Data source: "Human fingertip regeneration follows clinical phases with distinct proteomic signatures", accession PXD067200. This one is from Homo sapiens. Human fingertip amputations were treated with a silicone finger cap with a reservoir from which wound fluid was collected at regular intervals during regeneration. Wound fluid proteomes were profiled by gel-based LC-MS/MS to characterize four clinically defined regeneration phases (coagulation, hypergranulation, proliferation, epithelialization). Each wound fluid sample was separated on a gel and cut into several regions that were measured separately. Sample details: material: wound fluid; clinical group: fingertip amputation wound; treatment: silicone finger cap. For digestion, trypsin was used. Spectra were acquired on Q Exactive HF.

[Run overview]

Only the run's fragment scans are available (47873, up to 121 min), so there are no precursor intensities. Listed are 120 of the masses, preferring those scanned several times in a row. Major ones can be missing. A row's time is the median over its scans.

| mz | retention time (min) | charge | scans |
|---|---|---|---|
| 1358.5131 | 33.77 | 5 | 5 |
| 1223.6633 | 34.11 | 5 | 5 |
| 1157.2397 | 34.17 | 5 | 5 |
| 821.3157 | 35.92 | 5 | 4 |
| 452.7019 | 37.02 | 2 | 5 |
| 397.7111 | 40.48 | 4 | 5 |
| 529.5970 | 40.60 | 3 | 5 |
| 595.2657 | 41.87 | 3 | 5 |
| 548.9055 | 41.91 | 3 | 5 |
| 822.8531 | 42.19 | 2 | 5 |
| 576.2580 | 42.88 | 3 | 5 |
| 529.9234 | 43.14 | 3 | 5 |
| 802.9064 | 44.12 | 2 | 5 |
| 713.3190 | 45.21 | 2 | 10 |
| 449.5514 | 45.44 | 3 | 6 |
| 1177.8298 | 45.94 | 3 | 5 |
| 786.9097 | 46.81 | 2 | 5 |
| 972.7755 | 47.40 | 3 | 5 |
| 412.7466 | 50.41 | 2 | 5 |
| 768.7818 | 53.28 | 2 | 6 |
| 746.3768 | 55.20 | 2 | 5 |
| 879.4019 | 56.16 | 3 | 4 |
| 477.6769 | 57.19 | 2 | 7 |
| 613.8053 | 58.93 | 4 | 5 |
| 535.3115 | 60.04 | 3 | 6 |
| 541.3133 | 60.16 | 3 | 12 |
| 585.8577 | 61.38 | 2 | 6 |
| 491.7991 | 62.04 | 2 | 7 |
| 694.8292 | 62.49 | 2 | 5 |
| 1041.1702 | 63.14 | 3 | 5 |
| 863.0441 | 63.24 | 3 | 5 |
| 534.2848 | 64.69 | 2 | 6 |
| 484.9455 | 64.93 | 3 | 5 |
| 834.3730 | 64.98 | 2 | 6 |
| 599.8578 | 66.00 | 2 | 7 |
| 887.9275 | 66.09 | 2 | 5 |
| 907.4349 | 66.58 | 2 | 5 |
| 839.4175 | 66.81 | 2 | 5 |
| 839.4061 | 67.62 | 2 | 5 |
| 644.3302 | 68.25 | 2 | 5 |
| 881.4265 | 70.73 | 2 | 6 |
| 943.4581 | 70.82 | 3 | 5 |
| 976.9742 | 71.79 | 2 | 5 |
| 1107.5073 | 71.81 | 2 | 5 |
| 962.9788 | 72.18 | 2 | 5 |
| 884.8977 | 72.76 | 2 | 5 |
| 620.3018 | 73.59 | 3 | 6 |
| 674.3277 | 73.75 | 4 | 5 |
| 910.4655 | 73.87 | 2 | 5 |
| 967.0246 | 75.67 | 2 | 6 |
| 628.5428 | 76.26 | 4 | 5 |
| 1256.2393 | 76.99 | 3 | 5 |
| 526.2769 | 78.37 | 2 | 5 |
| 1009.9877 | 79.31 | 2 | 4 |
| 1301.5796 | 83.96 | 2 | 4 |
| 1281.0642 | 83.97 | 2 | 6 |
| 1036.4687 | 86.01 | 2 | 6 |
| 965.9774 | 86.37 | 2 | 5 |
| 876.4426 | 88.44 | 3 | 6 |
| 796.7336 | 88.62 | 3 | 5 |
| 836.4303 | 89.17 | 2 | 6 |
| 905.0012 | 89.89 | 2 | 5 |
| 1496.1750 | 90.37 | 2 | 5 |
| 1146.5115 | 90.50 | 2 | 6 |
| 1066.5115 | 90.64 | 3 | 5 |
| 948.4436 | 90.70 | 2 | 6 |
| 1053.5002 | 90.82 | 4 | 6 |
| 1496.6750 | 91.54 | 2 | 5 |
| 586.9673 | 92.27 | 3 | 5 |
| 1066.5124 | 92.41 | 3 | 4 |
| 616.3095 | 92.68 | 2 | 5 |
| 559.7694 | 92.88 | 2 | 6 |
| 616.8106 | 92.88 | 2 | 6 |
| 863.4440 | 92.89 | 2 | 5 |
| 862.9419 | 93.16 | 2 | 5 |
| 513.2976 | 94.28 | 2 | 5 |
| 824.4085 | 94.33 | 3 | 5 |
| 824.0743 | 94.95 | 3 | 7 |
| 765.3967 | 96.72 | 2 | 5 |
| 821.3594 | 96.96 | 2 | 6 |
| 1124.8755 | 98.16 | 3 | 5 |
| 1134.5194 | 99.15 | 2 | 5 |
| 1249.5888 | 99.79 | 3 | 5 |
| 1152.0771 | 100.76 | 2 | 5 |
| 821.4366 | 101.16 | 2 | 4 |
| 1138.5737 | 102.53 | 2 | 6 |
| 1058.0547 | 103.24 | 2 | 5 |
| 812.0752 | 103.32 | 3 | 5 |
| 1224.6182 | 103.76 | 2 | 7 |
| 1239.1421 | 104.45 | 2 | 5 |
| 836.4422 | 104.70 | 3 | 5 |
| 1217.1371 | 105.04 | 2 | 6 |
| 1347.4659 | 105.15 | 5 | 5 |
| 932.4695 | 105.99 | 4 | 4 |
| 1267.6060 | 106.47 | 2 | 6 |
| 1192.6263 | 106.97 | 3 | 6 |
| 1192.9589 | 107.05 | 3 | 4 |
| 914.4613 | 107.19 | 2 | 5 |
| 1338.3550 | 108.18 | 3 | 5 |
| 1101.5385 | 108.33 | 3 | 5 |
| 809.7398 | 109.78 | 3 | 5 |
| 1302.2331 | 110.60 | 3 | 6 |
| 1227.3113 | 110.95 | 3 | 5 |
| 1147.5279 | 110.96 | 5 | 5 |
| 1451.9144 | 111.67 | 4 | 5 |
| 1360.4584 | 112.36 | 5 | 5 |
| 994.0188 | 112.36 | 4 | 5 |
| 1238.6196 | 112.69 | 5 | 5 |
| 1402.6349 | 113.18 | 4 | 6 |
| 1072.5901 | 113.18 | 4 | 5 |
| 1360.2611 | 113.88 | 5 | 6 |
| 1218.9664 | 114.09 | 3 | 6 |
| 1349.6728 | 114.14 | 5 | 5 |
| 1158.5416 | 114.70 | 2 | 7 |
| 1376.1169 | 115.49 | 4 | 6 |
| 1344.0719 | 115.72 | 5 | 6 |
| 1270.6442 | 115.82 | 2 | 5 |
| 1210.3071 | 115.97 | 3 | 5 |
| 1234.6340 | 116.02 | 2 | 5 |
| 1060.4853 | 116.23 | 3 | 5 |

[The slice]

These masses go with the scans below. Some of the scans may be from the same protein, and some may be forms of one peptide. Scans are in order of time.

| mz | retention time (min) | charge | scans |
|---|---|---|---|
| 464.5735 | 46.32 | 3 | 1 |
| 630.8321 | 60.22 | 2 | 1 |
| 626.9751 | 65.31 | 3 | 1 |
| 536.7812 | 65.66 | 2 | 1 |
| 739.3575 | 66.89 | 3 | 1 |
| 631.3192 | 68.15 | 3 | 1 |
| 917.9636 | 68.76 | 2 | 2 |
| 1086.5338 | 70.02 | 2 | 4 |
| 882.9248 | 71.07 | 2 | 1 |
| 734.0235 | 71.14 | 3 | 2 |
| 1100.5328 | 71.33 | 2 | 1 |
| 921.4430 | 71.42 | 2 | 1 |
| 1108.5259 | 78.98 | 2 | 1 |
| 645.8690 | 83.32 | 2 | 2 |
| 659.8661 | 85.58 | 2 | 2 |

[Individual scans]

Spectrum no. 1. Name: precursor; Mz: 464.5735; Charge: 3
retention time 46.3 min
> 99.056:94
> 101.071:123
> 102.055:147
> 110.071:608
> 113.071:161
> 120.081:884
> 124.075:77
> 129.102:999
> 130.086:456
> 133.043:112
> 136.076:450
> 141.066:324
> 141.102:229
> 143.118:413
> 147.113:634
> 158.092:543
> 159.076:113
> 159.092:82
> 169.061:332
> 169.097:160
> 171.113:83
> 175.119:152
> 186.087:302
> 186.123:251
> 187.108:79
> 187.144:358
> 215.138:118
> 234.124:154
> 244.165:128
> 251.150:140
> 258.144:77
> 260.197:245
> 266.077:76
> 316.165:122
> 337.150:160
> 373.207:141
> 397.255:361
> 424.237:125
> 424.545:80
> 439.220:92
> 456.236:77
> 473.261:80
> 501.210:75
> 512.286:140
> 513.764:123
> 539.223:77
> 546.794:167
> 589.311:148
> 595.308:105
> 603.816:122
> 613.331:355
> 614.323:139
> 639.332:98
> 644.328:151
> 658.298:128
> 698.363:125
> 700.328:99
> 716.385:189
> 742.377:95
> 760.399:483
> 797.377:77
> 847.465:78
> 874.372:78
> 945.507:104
Best hit: NANFK[+57.0215]FTDHLK
ID confidence: probable, 90%
Protein: Haptoglobin (HP, P00738)
Fragment annotation: {"147.113": "y1", "260.197": "y2", "397.255": "y3", "512.286": "y4", "613.331": "y5", "760.399": "y6", "945.507": "y7", "473.261": "y7²⁺", "546.794": "y8²⁺", "603.816": "y9²⁺", "639.332": "y10²⁺", "186.087": "b2", "129.102": "y1-H2O", "130.086": "y1-NH3", "169.061": "b2-NH3", "158.092": "a2", "251.150": "int(HL)", "501.210": "int(FTDH)", "110.071": "Imm-H", "120.081": "Imm-F"}

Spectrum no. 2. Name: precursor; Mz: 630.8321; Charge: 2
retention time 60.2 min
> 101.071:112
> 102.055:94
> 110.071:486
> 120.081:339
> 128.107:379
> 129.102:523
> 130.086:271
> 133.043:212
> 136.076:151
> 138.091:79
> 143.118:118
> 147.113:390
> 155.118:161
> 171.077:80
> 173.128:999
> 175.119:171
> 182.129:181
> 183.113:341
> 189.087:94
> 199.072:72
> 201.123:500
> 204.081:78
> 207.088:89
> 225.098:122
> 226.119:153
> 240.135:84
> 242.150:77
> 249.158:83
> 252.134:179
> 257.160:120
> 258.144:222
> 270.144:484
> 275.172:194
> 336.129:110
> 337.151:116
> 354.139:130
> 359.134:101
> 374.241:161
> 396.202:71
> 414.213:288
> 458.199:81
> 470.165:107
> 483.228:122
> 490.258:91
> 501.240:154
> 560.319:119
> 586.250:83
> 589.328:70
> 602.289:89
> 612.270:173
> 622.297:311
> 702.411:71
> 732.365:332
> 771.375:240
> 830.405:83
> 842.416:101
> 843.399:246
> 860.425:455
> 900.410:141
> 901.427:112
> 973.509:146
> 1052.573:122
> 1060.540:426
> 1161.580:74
Best hit: VTSIQD[+57.0215]WVQK
ID confidence: probable, 90%
Protein: Haptoglobin (HP, P00738)
Fragment annotation: {"147.113": "y1", "275.172": "y2", "374.241": "y3", "560.319": "y4", "732.365": "y5", "860.425": "y6", "973.509": "y7", "1060.540": "y8", "1161.580": "y9", "201.123": "b2", "129.102": "y1-H2O", "130.086": "y1-NH3", "257.160": "y2-H2O", "258.144": "y2-NH3", "842.416": "y6-H2O", "843.399": "y6-NH3", "183.113": "b2-H2O", "270.144": "b3-H2O", "173.128": "a2", "171.077": "int(TS-H2O)", "189.087": "int(TS)", "242.150": "int(IQ)", "359.134": "int(D[+57.0215]W)", "414.213": "int(WVQ)", "458.199": "int(D[+57.0215]WV)", "101.071": "Imm-Q"}

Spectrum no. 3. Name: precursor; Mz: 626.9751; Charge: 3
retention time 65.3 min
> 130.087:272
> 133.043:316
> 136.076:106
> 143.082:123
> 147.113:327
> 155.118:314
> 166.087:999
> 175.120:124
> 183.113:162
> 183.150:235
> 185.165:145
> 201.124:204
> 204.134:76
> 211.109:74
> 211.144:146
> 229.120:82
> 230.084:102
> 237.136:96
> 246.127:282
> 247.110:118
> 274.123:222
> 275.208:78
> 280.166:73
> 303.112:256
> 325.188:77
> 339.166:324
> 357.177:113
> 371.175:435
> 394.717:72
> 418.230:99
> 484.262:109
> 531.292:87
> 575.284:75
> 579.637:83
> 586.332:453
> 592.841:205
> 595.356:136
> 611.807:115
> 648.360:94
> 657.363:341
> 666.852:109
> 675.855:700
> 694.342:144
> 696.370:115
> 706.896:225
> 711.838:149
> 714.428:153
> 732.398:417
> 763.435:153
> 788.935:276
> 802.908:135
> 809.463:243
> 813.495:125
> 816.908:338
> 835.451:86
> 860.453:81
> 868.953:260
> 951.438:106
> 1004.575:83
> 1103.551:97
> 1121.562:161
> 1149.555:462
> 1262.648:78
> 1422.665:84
Best hit: VM[+15.9949]PIC[+57.0215]LPS[+27.9949]KDYAEVGR
ID confidence: possible, 40%
Protein: Haptoglobin (HP, P00738), if the peptide is right
Fragment annotation: {"175.120": "y1", "531.292": "y5", "694.342": "y6", "1149.555": "y10", "575.284": "y10²⁺", "1262.648": "y11", "1422.665": "y12", "711.838": "y12²⁺", "816.908": "y14²⁺", "247.110": "b2", "339.166": "y6-NH3²⁺", "183.113": "b2-CH4SO", "280.166": "b3-CH4SO", "1121.562": "b10-CH4SO", "133.043": "Imm-C(cam)", "136.076": "Imm-Y"}

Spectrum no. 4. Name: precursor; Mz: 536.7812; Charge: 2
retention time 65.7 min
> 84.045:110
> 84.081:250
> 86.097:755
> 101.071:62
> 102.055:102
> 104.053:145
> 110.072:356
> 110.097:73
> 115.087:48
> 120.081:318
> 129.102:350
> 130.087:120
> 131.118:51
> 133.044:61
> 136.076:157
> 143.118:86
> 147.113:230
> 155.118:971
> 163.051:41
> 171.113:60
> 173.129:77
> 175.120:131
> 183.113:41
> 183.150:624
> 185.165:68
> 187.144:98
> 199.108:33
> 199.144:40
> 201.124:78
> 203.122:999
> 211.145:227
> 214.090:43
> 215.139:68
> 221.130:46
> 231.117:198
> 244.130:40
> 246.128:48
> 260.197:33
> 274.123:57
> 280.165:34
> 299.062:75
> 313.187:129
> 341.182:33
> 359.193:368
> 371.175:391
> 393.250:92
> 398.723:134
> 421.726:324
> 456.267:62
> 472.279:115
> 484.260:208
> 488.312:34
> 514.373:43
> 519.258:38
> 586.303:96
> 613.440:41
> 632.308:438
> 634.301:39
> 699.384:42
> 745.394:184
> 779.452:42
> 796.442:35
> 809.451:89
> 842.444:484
Best hit: VMPIC[+57.0215]LPS[+27.9949]K
ID confidence: probable, 90%
Protein: Haptoglobin (HP, P00738) (or a close relative)
Fragment annotation: {"147.113": "y1", "359.193": "y3", "472.279": "y4", "632.308": "y5", "745.394": "y6", "842.444": "y7", "421.726": "y7²⁺", "231.117": "b2", "129.102": "y1-H2O", "130.087": "y1-NH3", "244.130": "y2-H2O", "341.182": "y3-H2O", "203.122": "a2", "183.150": "int(PI-CO)", "211.145": "int(PI)", "246.128": "int(IC[+57.0215]-CO)", "274.123": "int(IC[+57.0215])", "371.175": "int(PIC[+57.0215])", "484.260": "int(PIC[+57.0215]L)", "84.081": "Imm-K-NH3", "86.097": "Imm-L/I", "104.053": "Imm-M", "133.044": "Imm-C(cam)"}

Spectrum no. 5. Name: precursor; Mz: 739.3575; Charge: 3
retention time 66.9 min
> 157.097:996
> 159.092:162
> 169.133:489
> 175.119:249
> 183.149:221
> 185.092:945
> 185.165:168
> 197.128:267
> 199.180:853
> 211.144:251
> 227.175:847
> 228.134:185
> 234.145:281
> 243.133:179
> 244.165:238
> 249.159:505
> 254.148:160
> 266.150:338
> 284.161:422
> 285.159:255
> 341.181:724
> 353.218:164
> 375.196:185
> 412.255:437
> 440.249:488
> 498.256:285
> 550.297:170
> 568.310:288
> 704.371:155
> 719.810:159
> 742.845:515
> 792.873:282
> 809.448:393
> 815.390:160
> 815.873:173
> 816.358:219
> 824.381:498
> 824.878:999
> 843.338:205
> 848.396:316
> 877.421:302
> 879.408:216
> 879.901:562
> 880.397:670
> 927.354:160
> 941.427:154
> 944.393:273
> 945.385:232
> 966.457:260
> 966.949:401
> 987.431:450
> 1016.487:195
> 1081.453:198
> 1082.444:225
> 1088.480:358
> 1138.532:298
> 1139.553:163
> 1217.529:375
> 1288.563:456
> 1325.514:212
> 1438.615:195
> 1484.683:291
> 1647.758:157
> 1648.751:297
Best hit: SPVGVQPILNEHT[+27.9949]FC[+57.0215]AGM[+15.9949]SK
ID confidence: likely, 75%
Other contenders: SPVGVQPILNEHTFC[+57.0215]AGM[+15.9949]S[+27.9949]K (unlikely, 10%)
The site of the modification is ambiguous.
Protein: Haptoglobin (HP, P00738)
Fragment annotation under the best match: {"234.145": "y2", "945.385": "y8", "1082.444": "y9", "1325.514": "y11", "1438.615": "y12", "719.810": "y12²⁺", "1648.751": "y14", "824.878": "y14²⁺", "966.949": "y17²⁺", "1016.487": "y18²⁺", "185.092": "b2", "284.161": "b3", "341.181": "b4", "440.249": "b5", "568.310": "b6", "815.873": "y14-H2O²⁺", "816.358": "y14-NH3²⁺", "879.901": "y15-H2O²⁺", "880.397": "y15-NH3²⁺", "266.150": "b3-H2O", "550.297": "b6-H2O", "157.097": "a2", "412.255": "a5", "169.133": "int(PV-CO)", "183.149": "int(PI-CO)", "197.128": "int(PV)", "199.180": "int(IL-CO)", "211.144": "int(PI)", "227.175": "int(IL)", "228.134": "int(VQ)", "254.148": "int(PVG)", "285.159": "int(GVQ)", "353.218": "int(PVGV)", "704.371": "int(PILNEH)"}

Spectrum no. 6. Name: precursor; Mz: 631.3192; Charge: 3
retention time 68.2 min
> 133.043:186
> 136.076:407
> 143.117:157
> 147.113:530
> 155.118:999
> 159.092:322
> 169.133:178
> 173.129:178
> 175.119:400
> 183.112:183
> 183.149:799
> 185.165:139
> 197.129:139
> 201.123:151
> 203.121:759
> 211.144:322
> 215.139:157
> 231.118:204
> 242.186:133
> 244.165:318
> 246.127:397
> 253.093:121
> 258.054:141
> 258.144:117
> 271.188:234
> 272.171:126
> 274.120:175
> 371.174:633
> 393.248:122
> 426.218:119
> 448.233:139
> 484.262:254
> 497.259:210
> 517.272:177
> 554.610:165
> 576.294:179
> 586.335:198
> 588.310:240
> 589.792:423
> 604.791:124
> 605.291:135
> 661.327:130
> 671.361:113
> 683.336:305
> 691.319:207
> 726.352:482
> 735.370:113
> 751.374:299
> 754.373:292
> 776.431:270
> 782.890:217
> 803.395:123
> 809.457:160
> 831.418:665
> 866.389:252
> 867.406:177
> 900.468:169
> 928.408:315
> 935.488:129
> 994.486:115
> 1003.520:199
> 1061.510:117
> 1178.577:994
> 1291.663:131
Against scan 4, the neutral mass is about 819.39 Da heavier. Recurring here: that scan's b2. Shifted by that mass, divided by the ion's charge: scan 4's y3 to 1178.577 (y10 here), y4 to 1291.663 (y11 here), y7²⁺ to 831.418 (y14²⁺ here).
Best hit: VMPIC[+57.0215]LPSKDYAE[+57.0215]VGR
ID confidence: likely, 70%
Protein: Haptoglobin (HP, P00738), if the peptide is right
Fragment annotation: {"175.119": "y1", "517.272": "y4", "588.310": "y5", "751.374": "y6", "866.389": "y7", "994.486": "y8", "1178.577": "y10", "589.792": "y10²⁺", "1291.663": "y11", "726.352": "y12²⁺", "782.890": "y13²⁺", "831.418": "y14²⁺", "231.118": "b2", "203.121": "a2", "371.174": "int(PIC[+57.0215])", "484.262": "int(PIC[+57.0215]L)", "133.043": "Imm-C(cam)", "136.076": "Imm-Y"}

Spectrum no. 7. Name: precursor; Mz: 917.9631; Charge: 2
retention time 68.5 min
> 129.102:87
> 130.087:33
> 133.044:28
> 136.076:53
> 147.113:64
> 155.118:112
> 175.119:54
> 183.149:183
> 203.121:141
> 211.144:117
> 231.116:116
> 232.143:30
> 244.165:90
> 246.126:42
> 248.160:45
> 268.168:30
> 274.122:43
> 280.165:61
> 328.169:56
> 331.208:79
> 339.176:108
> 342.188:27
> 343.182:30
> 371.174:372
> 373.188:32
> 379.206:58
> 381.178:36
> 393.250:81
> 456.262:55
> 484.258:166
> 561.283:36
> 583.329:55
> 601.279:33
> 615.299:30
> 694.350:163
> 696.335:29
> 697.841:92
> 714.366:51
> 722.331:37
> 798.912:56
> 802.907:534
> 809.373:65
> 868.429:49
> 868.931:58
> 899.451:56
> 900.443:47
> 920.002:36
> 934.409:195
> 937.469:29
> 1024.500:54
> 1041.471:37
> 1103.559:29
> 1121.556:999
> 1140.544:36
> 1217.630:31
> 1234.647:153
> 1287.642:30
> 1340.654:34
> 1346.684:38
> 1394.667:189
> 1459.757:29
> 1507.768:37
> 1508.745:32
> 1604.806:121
Relative to scan 4, the neutral mass is about 762.36 Da heavier. Shared peaks include that scan's b2. Shifted by that mass: that scan's y3 to 1121.556 (y10 here), y4 to 1234.647 (y11 here), y5 to 1394.667 (y12 here), y6 to 1507.768 (y13 here), y7 to 1604.806 (y14 here).
Best hit: VMPIC[+57.0215]LPSKDYAEVGR
ID confidence: confident, 99%
Protein: Haptoglobin (HP, P00738)
Fragment annotation: {"175.119": "y1", "232.143": "y2", "331.208": "y3", "694.350": "y6", "809.373": "y7", "937.469": "y8", "1024.500": "y9", "1121.556": "y10", "561.283": "y10²⁺", "1234.647": "y11", "1394.667": "y12", "697.841": "y12²⁺", "1507.768": "y13", "1604.806": "y14", "802.907": "y14²⁺", "868.429": "y15²⁺", "231.116": "b2", "328.169": "b3", "601.279": "b5", "714.366": "b6", "1103.559": "y10-H2O", "203.121": "a2", "183.149": "int(PI-CO)", "211.144": "int(PI)", "246.126": "int(IC[+57.0215]-CO)", "274.122": "int(IC[+57.0215])", "371.174": "int(PIC[+57.0215])", "484.258": "int(PIC[+57.0215]L)", "133.044": "Imm-C(cam)", "136.076": "Imm-Y", "868.931": "y15²⁺ isotope"}

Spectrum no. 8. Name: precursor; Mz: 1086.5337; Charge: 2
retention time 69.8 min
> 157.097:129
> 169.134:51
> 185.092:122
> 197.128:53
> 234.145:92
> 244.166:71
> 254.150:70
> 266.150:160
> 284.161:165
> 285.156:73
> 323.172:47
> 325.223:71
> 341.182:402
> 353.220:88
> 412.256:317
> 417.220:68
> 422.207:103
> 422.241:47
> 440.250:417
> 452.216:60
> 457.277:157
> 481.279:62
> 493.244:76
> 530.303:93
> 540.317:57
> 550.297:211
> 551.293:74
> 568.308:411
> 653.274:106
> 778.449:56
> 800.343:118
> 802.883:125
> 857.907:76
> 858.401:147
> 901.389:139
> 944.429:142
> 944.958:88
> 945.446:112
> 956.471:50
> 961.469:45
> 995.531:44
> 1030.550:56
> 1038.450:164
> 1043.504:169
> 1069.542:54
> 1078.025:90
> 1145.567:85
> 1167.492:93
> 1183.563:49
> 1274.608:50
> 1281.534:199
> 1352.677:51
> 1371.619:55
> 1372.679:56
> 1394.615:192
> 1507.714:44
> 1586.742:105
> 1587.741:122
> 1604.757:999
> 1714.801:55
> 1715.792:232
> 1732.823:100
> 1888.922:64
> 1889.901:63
Best hit: SPVGVQPILNEHTFC[+57.0215]AGMSK
ID confidence: confident, 99%
Protein: Haptoglobin (HP, P00738)
Fragment annotation: {"234.145": "y2", "422.207": "y4", "493.244": "y5", "653.274": "y6", "800.343": "y7", "901.389": "y8", "1038.450": "y9", "1167.492": "y10", "1281.534": "y11", "1394.615": "y12", "1507.714": "y13", "1604.757": "y14", "802.883": "y14²⁺", "1732.823": "y15", "944.958": "y17²⁺", "185.092": "b2", "284.161": "b3", "341.182": "b4", "440.250": "b5", "568.308": "b6", "778.449": "b8", "1586.742": "y14-H2O", "1587.741": "y14-NH3", "1714.801": "y15-H2O", "1715.792": "y15-NH3", "857.907": "y15-H2O²⁺", "858.401": "y15-NH3²⁺", "266.150": "b3-H2O", "323.172": "b4-H2O", "422.241": "b5-H2O", "550.297": "b6-H2O", "157.097": "a2", "412.256": "a5", "540.317": "a6", "1078.025": "parent-NH3²⁺", "169.134": "int(PV-CO)", "197.128": "int(PV)", "254.150": "int(PVG)", "285.156": "int(GVQ)", "353.220": "int(PVGV)", "481.279": "int(PVGVQ)"}

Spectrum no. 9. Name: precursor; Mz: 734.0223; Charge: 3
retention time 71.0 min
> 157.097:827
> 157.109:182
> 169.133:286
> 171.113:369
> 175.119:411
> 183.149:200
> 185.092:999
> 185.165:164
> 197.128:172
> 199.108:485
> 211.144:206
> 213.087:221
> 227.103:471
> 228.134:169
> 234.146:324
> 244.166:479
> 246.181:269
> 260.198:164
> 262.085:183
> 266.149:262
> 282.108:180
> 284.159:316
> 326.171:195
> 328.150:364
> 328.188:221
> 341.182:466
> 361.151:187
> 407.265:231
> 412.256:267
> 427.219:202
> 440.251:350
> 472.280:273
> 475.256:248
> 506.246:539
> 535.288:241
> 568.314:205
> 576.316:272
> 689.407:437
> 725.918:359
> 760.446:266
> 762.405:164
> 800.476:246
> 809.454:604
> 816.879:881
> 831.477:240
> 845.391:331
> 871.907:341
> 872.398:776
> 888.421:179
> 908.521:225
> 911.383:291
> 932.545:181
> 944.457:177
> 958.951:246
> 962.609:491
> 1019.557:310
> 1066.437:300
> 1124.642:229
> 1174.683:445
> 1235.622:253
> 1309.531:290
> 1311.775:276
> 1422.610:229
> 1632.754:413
Best hit: SPVGVQPILNEHT[+27.9949]FC[+57.0215]AGMSK
ID confidence: unlikely, 35%
Protein: Haptoglobin (HP, P00738), if the peptide is right
Fragment annotation: {"234.146": "y2", "1066.437": "y9", "1309.531": "y11", "1422.610": "y12", "1632.754": "y14", "816.879": "y14²⁺", "958.951": "y17²⁺", "185.092": "b2", "284.159": "b3", "341.182": "b4", "440.251": "b5", "568.314": "b6", "911.383": "y8-H2O", "871.907": "y15-H2O²⁺", "872.398": "y15-NH3²⁺", "266.149": "b3-H2O", "760.446": "b8-H2O", "157.097": "a2", "412.256": "a5"}

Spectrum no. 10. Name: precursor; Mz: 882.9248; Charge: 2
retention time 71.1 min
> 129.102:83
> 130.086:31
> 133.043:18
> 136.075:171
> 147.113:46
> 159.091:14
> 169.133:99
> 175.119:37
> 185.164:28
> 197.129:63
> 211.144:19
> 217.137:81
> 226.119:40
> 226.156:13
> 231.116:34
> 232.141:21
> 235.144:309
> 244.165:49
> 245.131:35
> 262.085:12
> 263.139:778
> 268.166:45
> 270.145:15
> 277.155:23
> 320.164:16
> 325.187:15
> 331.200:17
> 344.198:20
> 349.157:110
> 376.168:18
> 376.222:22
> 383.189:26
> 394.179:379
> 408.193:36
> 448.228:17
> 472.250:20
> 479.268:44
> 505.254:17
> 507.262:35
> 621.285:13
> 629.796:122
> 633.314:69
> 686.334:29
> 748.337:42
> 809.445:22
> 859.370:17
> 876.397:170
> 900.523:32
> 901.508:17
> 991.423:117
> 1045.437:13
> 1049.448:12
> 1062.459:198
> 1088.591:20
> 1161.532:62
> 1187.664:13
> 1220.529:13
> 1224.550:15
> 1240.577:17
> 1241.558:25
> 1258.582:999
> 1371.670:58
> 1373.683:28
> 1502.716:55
Best hit: unknown

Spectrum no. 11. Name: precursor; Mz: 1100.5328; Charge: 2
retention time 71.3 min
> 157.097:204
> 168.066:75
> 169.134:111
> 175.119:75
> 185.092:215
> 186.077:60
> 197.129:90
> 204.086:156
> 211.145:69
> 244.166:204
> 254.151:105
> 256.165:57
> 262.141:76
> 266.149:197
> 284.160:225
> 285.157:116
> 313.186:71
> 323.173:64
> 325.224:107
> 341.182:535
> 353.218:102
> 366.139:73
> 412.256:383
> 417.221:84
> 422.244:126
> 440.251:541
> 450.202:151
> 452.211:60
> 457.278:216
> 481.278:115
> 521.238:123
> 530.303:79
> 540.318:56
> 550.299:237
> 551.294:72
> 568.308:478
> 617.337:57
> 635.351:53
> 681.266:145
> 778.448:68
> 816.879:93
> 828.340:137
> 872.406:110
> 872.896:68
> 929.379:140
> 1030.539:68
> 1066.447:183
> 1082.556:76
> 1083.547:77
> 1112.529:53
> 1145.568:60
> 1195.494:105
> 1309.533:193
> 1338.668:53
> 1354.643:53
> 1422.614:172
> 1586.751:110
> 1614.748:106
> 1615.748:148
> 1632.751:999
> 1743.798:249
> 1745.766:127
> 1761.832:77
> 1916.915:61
Against scan 8, this peptide measures about 28.00 Da heavier. Recurring here: that scan's b2, b3, b4, b5, b6 and b8. Shifted by that mass: scan 8's y2 to 262.141, y4 to 450.202, y5 to 521.238, y6 to 681.266, y7 to 828.340.
Best hit: SPVGVQPILNEHTFC[+57.0215]AGMS[+27.9949]K
ID confidence: probable, 90%
Protein: Haptoglobin (HP, P00738)
Fragment annotation: {"262.141": "y2", "450.202": "y4", "521.238": "y5", "681.266": "y6", "828.340": "y7", "929.379": "y8", "1066.447": "y9", "1195.494": "y10", "1309.533": "y11", "1422.614": "y12", "1632.751": "y14", "816.879": "y14²⁺", "1916.915": "y17", "185.092": "b2", "284.160": "b3", "341.182": "b4", "440.251": "b5", "568.308": "b6", "778.448": "b8", "1614.748": "y14-H2O", "1743.798": "y15-NH3", "872.406": "y15-NH3²⁺", "266.149": "b3-H2O", "323.173": "b4-H2O", "422.244": "b5-H2O", "550.299": "b6-H2O", "157.097": "a2", "256.165": "a3", "313.186": "a4", "412.256": "a5", "540.318": "a6", "169.134": "int(PV-CO)", "197.129": "int(PV)", "211.145": "int(PI)", "254.151": "int(PVG)", "285.157": "int(GVQ)", "353.218": "int(PVGV)", "481.278": "int(PVGVQ)", "1615.748": "y14-H2O isotope"}

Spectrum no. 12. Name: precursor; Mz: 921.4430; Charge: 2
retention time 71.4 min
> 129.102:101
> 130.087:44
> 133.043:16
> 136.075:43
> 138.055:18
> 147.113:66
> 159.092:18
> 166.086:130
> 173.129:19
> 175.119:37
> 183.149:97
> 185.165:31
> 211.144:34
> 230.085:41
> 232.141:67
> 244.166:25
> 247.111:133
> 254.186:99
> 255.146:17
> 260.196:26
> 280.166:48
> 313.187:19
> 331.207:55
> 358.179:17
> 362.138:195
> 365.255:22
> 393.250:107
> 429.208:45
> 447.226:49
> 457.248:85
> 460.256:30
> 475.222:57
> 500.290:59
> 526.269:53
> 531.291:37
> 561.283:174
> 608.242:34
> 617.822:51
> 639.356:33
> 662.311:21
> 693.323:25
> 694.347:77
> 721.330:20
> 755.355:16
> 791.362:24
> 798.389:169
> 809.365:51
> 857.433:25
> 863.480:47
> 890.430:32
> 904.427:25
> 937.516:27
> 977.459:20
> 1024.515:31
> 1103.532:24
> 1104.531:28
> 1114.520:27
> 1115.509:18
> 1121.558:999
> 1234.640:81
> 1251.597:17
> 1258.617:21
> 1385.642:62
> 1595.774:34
Relative to scan 7, the neutral mass is about 6.96 Da heavier. Shared peaks include that scan's y1, y2, y3, y6, y9, y10, y10²⁺ and y11. Shifted by that mass: that scan's b5 to 608.242, b6 to 721.330.
Best hit: VM[+15.9949]PIC[+47.9847]LPSKDYAEVGR
ID confidence: probable, 90%
Protein: Haptoglobin (HP, P00738)
Fragment annotation: {"175.119": "y1", "232.141": "y2", "331.207": "y3", "460.256": "y4", "531.291": "y5", "694.347": "y6", "1024.515": "y9", "1121.558": "y10", "561.283": "y10²⁺", "1234.640": "y11", "617.822": "y11²⁺", "1385.642": "y12", "693.323": "y12²⁺", "1595.774": "y14", "798.389": "y14²⁺", "247.111": "b2", "457.248": "b4", "608.242": "b5", "721.330": "b6", "791.362": "y7-H2O", "1103.532": "y10-H2O", "1104.531": "y10-NH3", "280.166": "b3-CH4SO", "393.250": "b4-CH4SO", "183.149": "int(PI-CO)", "211.144": "int(PI)", "313.187": "int(PSK)", "358.179": "int(M[+15.9949]PI)", "362.138": "int(PIC[+47.9847])", "475.222": "int(PIC[+47.9847]L)", "662.311": "int(PSKDYA)", "136.075": "Imm-Y"}

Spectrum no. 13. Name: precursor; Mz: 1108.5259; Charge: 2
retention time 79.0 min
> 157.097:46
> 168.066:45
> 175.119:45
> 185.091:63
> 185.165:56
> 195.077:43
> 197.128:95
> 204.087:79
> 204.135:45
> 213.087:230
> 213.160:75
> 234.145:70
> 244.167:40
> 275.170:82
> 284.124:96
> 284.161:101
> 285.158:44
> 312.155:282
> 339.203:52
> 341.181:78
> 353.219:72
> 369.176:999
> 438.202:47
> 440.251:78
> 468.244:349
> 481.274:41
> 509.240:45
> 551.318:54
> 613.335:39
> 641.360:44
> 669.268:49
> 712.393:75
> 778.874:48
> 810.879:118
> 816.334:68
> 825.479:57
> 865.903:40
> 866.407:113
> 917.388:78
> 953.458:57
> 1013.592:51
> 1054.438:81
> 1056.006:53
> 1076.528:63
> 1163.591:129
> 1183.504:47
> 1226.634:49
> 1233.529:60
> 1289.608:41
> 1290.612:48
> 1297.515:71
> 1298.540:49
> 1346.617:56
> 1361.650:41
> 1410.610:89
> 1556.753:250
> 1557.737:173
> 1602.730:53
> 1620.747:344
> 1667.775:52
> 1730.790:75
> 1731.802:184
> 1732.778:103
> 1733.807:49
Best hit: [+27.9949]-SPVGVQPILNEHTFC[+57.0215]AGM[+15.9949]SK
ID confidence: probable, 85%
Other contenders: S[+27.9949]PVGVQPILNEHTFC[+57.0215]AGM[+15.9949]SK (unlikely, 5%)
The site of the modification is ambiguous.
Protein: Haptoglobin (HP, P00738)
Fragment annotation under the best match: {"234.145": "y2", "438.202": "y4", "509.240": "y5", "669.268": "y6", "816.334": "y7", "917.388": "y8", "1054.438": "y9", "1297.515": "y11", "1410.610": "y12", "1620.747": "y14", "810.879": "y14²⁺", "213.087": "b2", "312.155": "b3", "369.176": "b4", "468.244": "b5", "1233.529": "y11-CH4SO", "1346.617": "y12-CH4SO", "1556.753": "y14-CH4SO", "1602.730": "y14-H2O", "778.874": "y14-CH4SO²⁺", "1730.790": "y15-H2O", "1731.802": "y15-NH3", "865.903": "y15-H2O²⁺", "195.077": "b2-H2O", "185.091": "a2", "284.161": "a3", "341.181": "a4", "440.251": "a5", "1076.528": "parent-CH4SO²⁺", "157.097": "int(VG)", "197.128": "int(PV)", "285.158": "int(GVQ)", "339.203": "int(QPI)", "353.219": "int(PVGV)", "481.274": "int(PVGVQ)"}

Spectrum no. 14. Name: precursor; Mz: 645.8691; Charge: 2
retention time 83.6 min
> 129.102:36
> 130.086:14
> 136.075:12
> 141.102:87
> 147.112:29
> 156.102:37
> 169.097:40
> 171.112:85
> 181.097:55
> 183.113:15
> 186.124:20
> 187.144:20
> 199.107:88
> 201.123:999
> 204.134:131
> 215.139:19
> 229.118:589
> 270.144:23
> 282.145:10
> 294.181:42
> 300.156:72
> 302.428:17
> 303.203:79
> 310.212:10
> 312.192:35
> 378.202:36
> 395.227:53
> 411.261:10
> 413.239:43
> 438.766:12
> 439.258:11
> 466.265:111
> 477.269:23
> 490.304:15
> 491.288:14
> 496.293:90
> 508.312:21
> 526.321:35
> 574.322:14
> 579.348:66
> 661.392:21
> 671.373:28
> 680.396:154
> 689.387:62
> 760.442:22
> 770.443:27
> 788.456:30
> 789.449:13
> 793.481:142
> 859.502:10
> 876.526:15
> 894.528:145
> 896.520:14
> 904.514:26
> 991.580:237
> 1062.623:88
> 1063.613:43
Best hit: DIAPTLTLYVGK
ID confidence: confident, 99%
Protein: Haptoglobin (HP, P00738) (or a close relative)
Fragment annotation: {"147.112": "y1", "204.134": "y2", "303.203": "y3", "466.265": "y4", "579.348": "y5", "680.396": "y6", "793.481": "y7", "894.528": "y8", "991.580": "y9", "496.293": "y9²⁺", "1062.623": "y10", "229.118": "b2", "300.156": "b3", "129.102": "y1-H2O", "130.086": "y1-NH3", "186.124": "y2-H2O", "876.526": "y8-H2O", "438.766": "y8-H2O²⁺", "439.258": "y8-NH3²⁺", "282.145": "b3-H2O", "201.123": "a2", "141.102": "int(AP-CO)", "169.097": "int(AP)", "171.112": "int(PT-CO)", "181.097": "int(PT-H2O)", "187.144": "int(TL-CO)", "199.107": "int(PT)", "215.139": "int(TL)", "270.144": "int(APT)", "294.181": "int(PTL-H2O)", "312.192": "int(PTL)", "378.202": "int(TLY)", "413.239": "int(PTLT)", "477.269": "int(TLYV)", "491.288": "int(LTLY)", "526.321": "int(PTLTL)", "689.387": "int(PTLTLY)", "136.075": "Imm-Y"}

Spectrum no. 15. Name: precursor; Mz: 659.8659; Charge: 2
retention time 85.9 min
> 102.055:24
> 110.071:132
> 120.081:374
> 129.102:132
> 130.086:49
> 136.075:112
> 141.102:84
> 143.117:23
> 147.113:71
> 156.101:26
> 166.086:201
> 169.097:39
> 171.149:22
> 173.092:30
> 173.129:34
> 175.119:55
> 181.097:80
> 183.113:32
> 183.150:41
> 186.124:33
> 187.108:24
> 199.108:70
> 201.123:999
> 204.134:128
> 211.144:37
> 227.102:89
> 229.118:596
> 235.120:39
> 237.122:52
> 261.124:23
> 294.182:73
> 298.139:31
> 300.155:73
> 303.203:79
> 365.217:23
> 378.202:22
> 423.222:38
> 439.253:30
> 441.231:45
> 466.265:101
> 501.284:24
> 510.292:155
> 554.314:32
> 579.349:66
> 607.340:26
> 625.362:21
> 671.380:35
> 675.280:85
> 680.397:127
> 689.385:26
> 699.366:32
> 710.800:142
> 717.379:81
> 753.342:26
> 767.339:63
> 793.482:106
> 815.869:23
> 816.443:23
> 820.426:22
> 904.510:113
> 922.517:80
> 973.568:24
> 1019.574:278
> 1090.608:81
Against scan 14, the neutral mass is about 27.99 Da heavier. Recurring here: scan 14's b3, y1, y2, y3, y4, y5, y6 and y7. Shifted by that mass, divided by the ion's charge: scan 14's y8 to 922.517, y9 to 1019.574, y9²⁺ to 510.292, y10 to 1090.608.
Best hit: DIAPT[+27.9949]LTLYVGK
ID confidence: probable, 90%
Protein: Haptoglobin (HP, P00738) (or a close relative)
Fragment annotation: {"147.113": "y1", "204.134": "y2", "303.203": "y3", "466.265": "y4", "579.349": "y5", "680.397": "y6", "793.482": "y7", "922.517": "y8", "1019.574": "y9", "510.292": "y9²⁺", "1090.608": "y10", "229.118": "b2", "300.155": "b3", "129.102": "y1-H2O", "130.086": "y1-NH3", "186.124": "y2-H2O", "187.108": "y2-NH3", "904.510": "y8-H2O", "501.284": "y9-H2O²⁺", "201.123": "a2", "141.102": "int(AP-CO)", "169.097": "int(AP)", "199.108": "int(PT[+27.9949]-CO)", "227.102": "int(PT[+27.9949])", "298.139": "int(APT[+27.9949])", "378.202": "int(TLY)", "441.231": "int(PT[+27.9949]LT)", "554.314": "int(PT[+27.9949]LTL)", "717.379": "int(PT[+27.9949]LTLY)", "136.075": "Imm-Y"}

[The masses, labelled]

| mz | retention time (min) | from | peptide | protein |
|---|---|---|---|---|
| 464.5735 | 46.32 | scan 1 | NANFK[+57.0215]FTDHLK | HP |
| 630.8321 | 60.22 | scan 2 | VTSIQD[+57.0215]WVQK | HP |
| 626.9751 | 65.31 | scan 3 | VM[+15.9949]PIC[+57.0215]LPS[+27.9949]KDYAEVGR (only a guess) | HP, if the peptide is right |
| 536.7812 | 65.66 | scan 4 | VMPIC[+57.0215]LPS[+27.9949]K | HP (or a close relative) |
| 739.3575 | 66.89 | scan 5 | SPVGVQPILNEHT[+27.9949]FC[+57.0215]AGM[+15.9949]SK (site uncertain) | HP |
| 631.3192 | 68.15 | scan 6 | VMPIC[+57.0215]LPSKDYAE[+57.0215]VGR (uncertain) | HP, if the peptide is right |
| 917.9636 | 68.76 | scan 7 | VMPIC[+57.0215]LPSKDYAEVGR | HP |
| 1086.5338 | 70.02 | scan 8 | SPVGVQPILNEHTFC[+57.0215]AGMSK | HP |
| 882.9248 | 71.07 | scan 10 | unknown | - |
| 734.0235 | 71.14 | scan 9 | SPVGVQPILNEHT[+27.9949]FC[+57.0215]AGMSK (only a guess) | HP, if the peptide is right |
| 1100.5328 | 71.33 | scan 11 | SPVGVQPILNEHTFC[+57.0215]AGMS[+27.9949]K | HP |
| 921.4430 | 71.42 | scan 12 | VM[+15.9949]PIC[+47.9847]LPSKDYAEVGR | HP |
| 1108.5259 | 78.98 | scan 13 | [+27.9949]-SPVGVQPILNEHTFC[+57.0215]AGM[+15.9949]SK (site uncertain) | HP |
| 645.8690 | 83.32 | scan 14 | DIAPTLTLYVGK | HP (or a close relative) |
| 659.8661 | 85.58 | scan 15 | DIAPT[+27.9949]LTLYVGK | HP (or a close relative) |

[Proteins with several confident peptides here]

- Scans 1, 2, 4, 5, 7, 8, 11, 12, 13, 14 and 15: 6 peptides of Haptoglobin (HP, P00738). These scans cover residues 216-227, 262-277, 287-297, 326-345 and 392-401 of its 406 residues. 2 of the peptides could also come from a close relative. Scans 3, 6 and 9 may belong here too.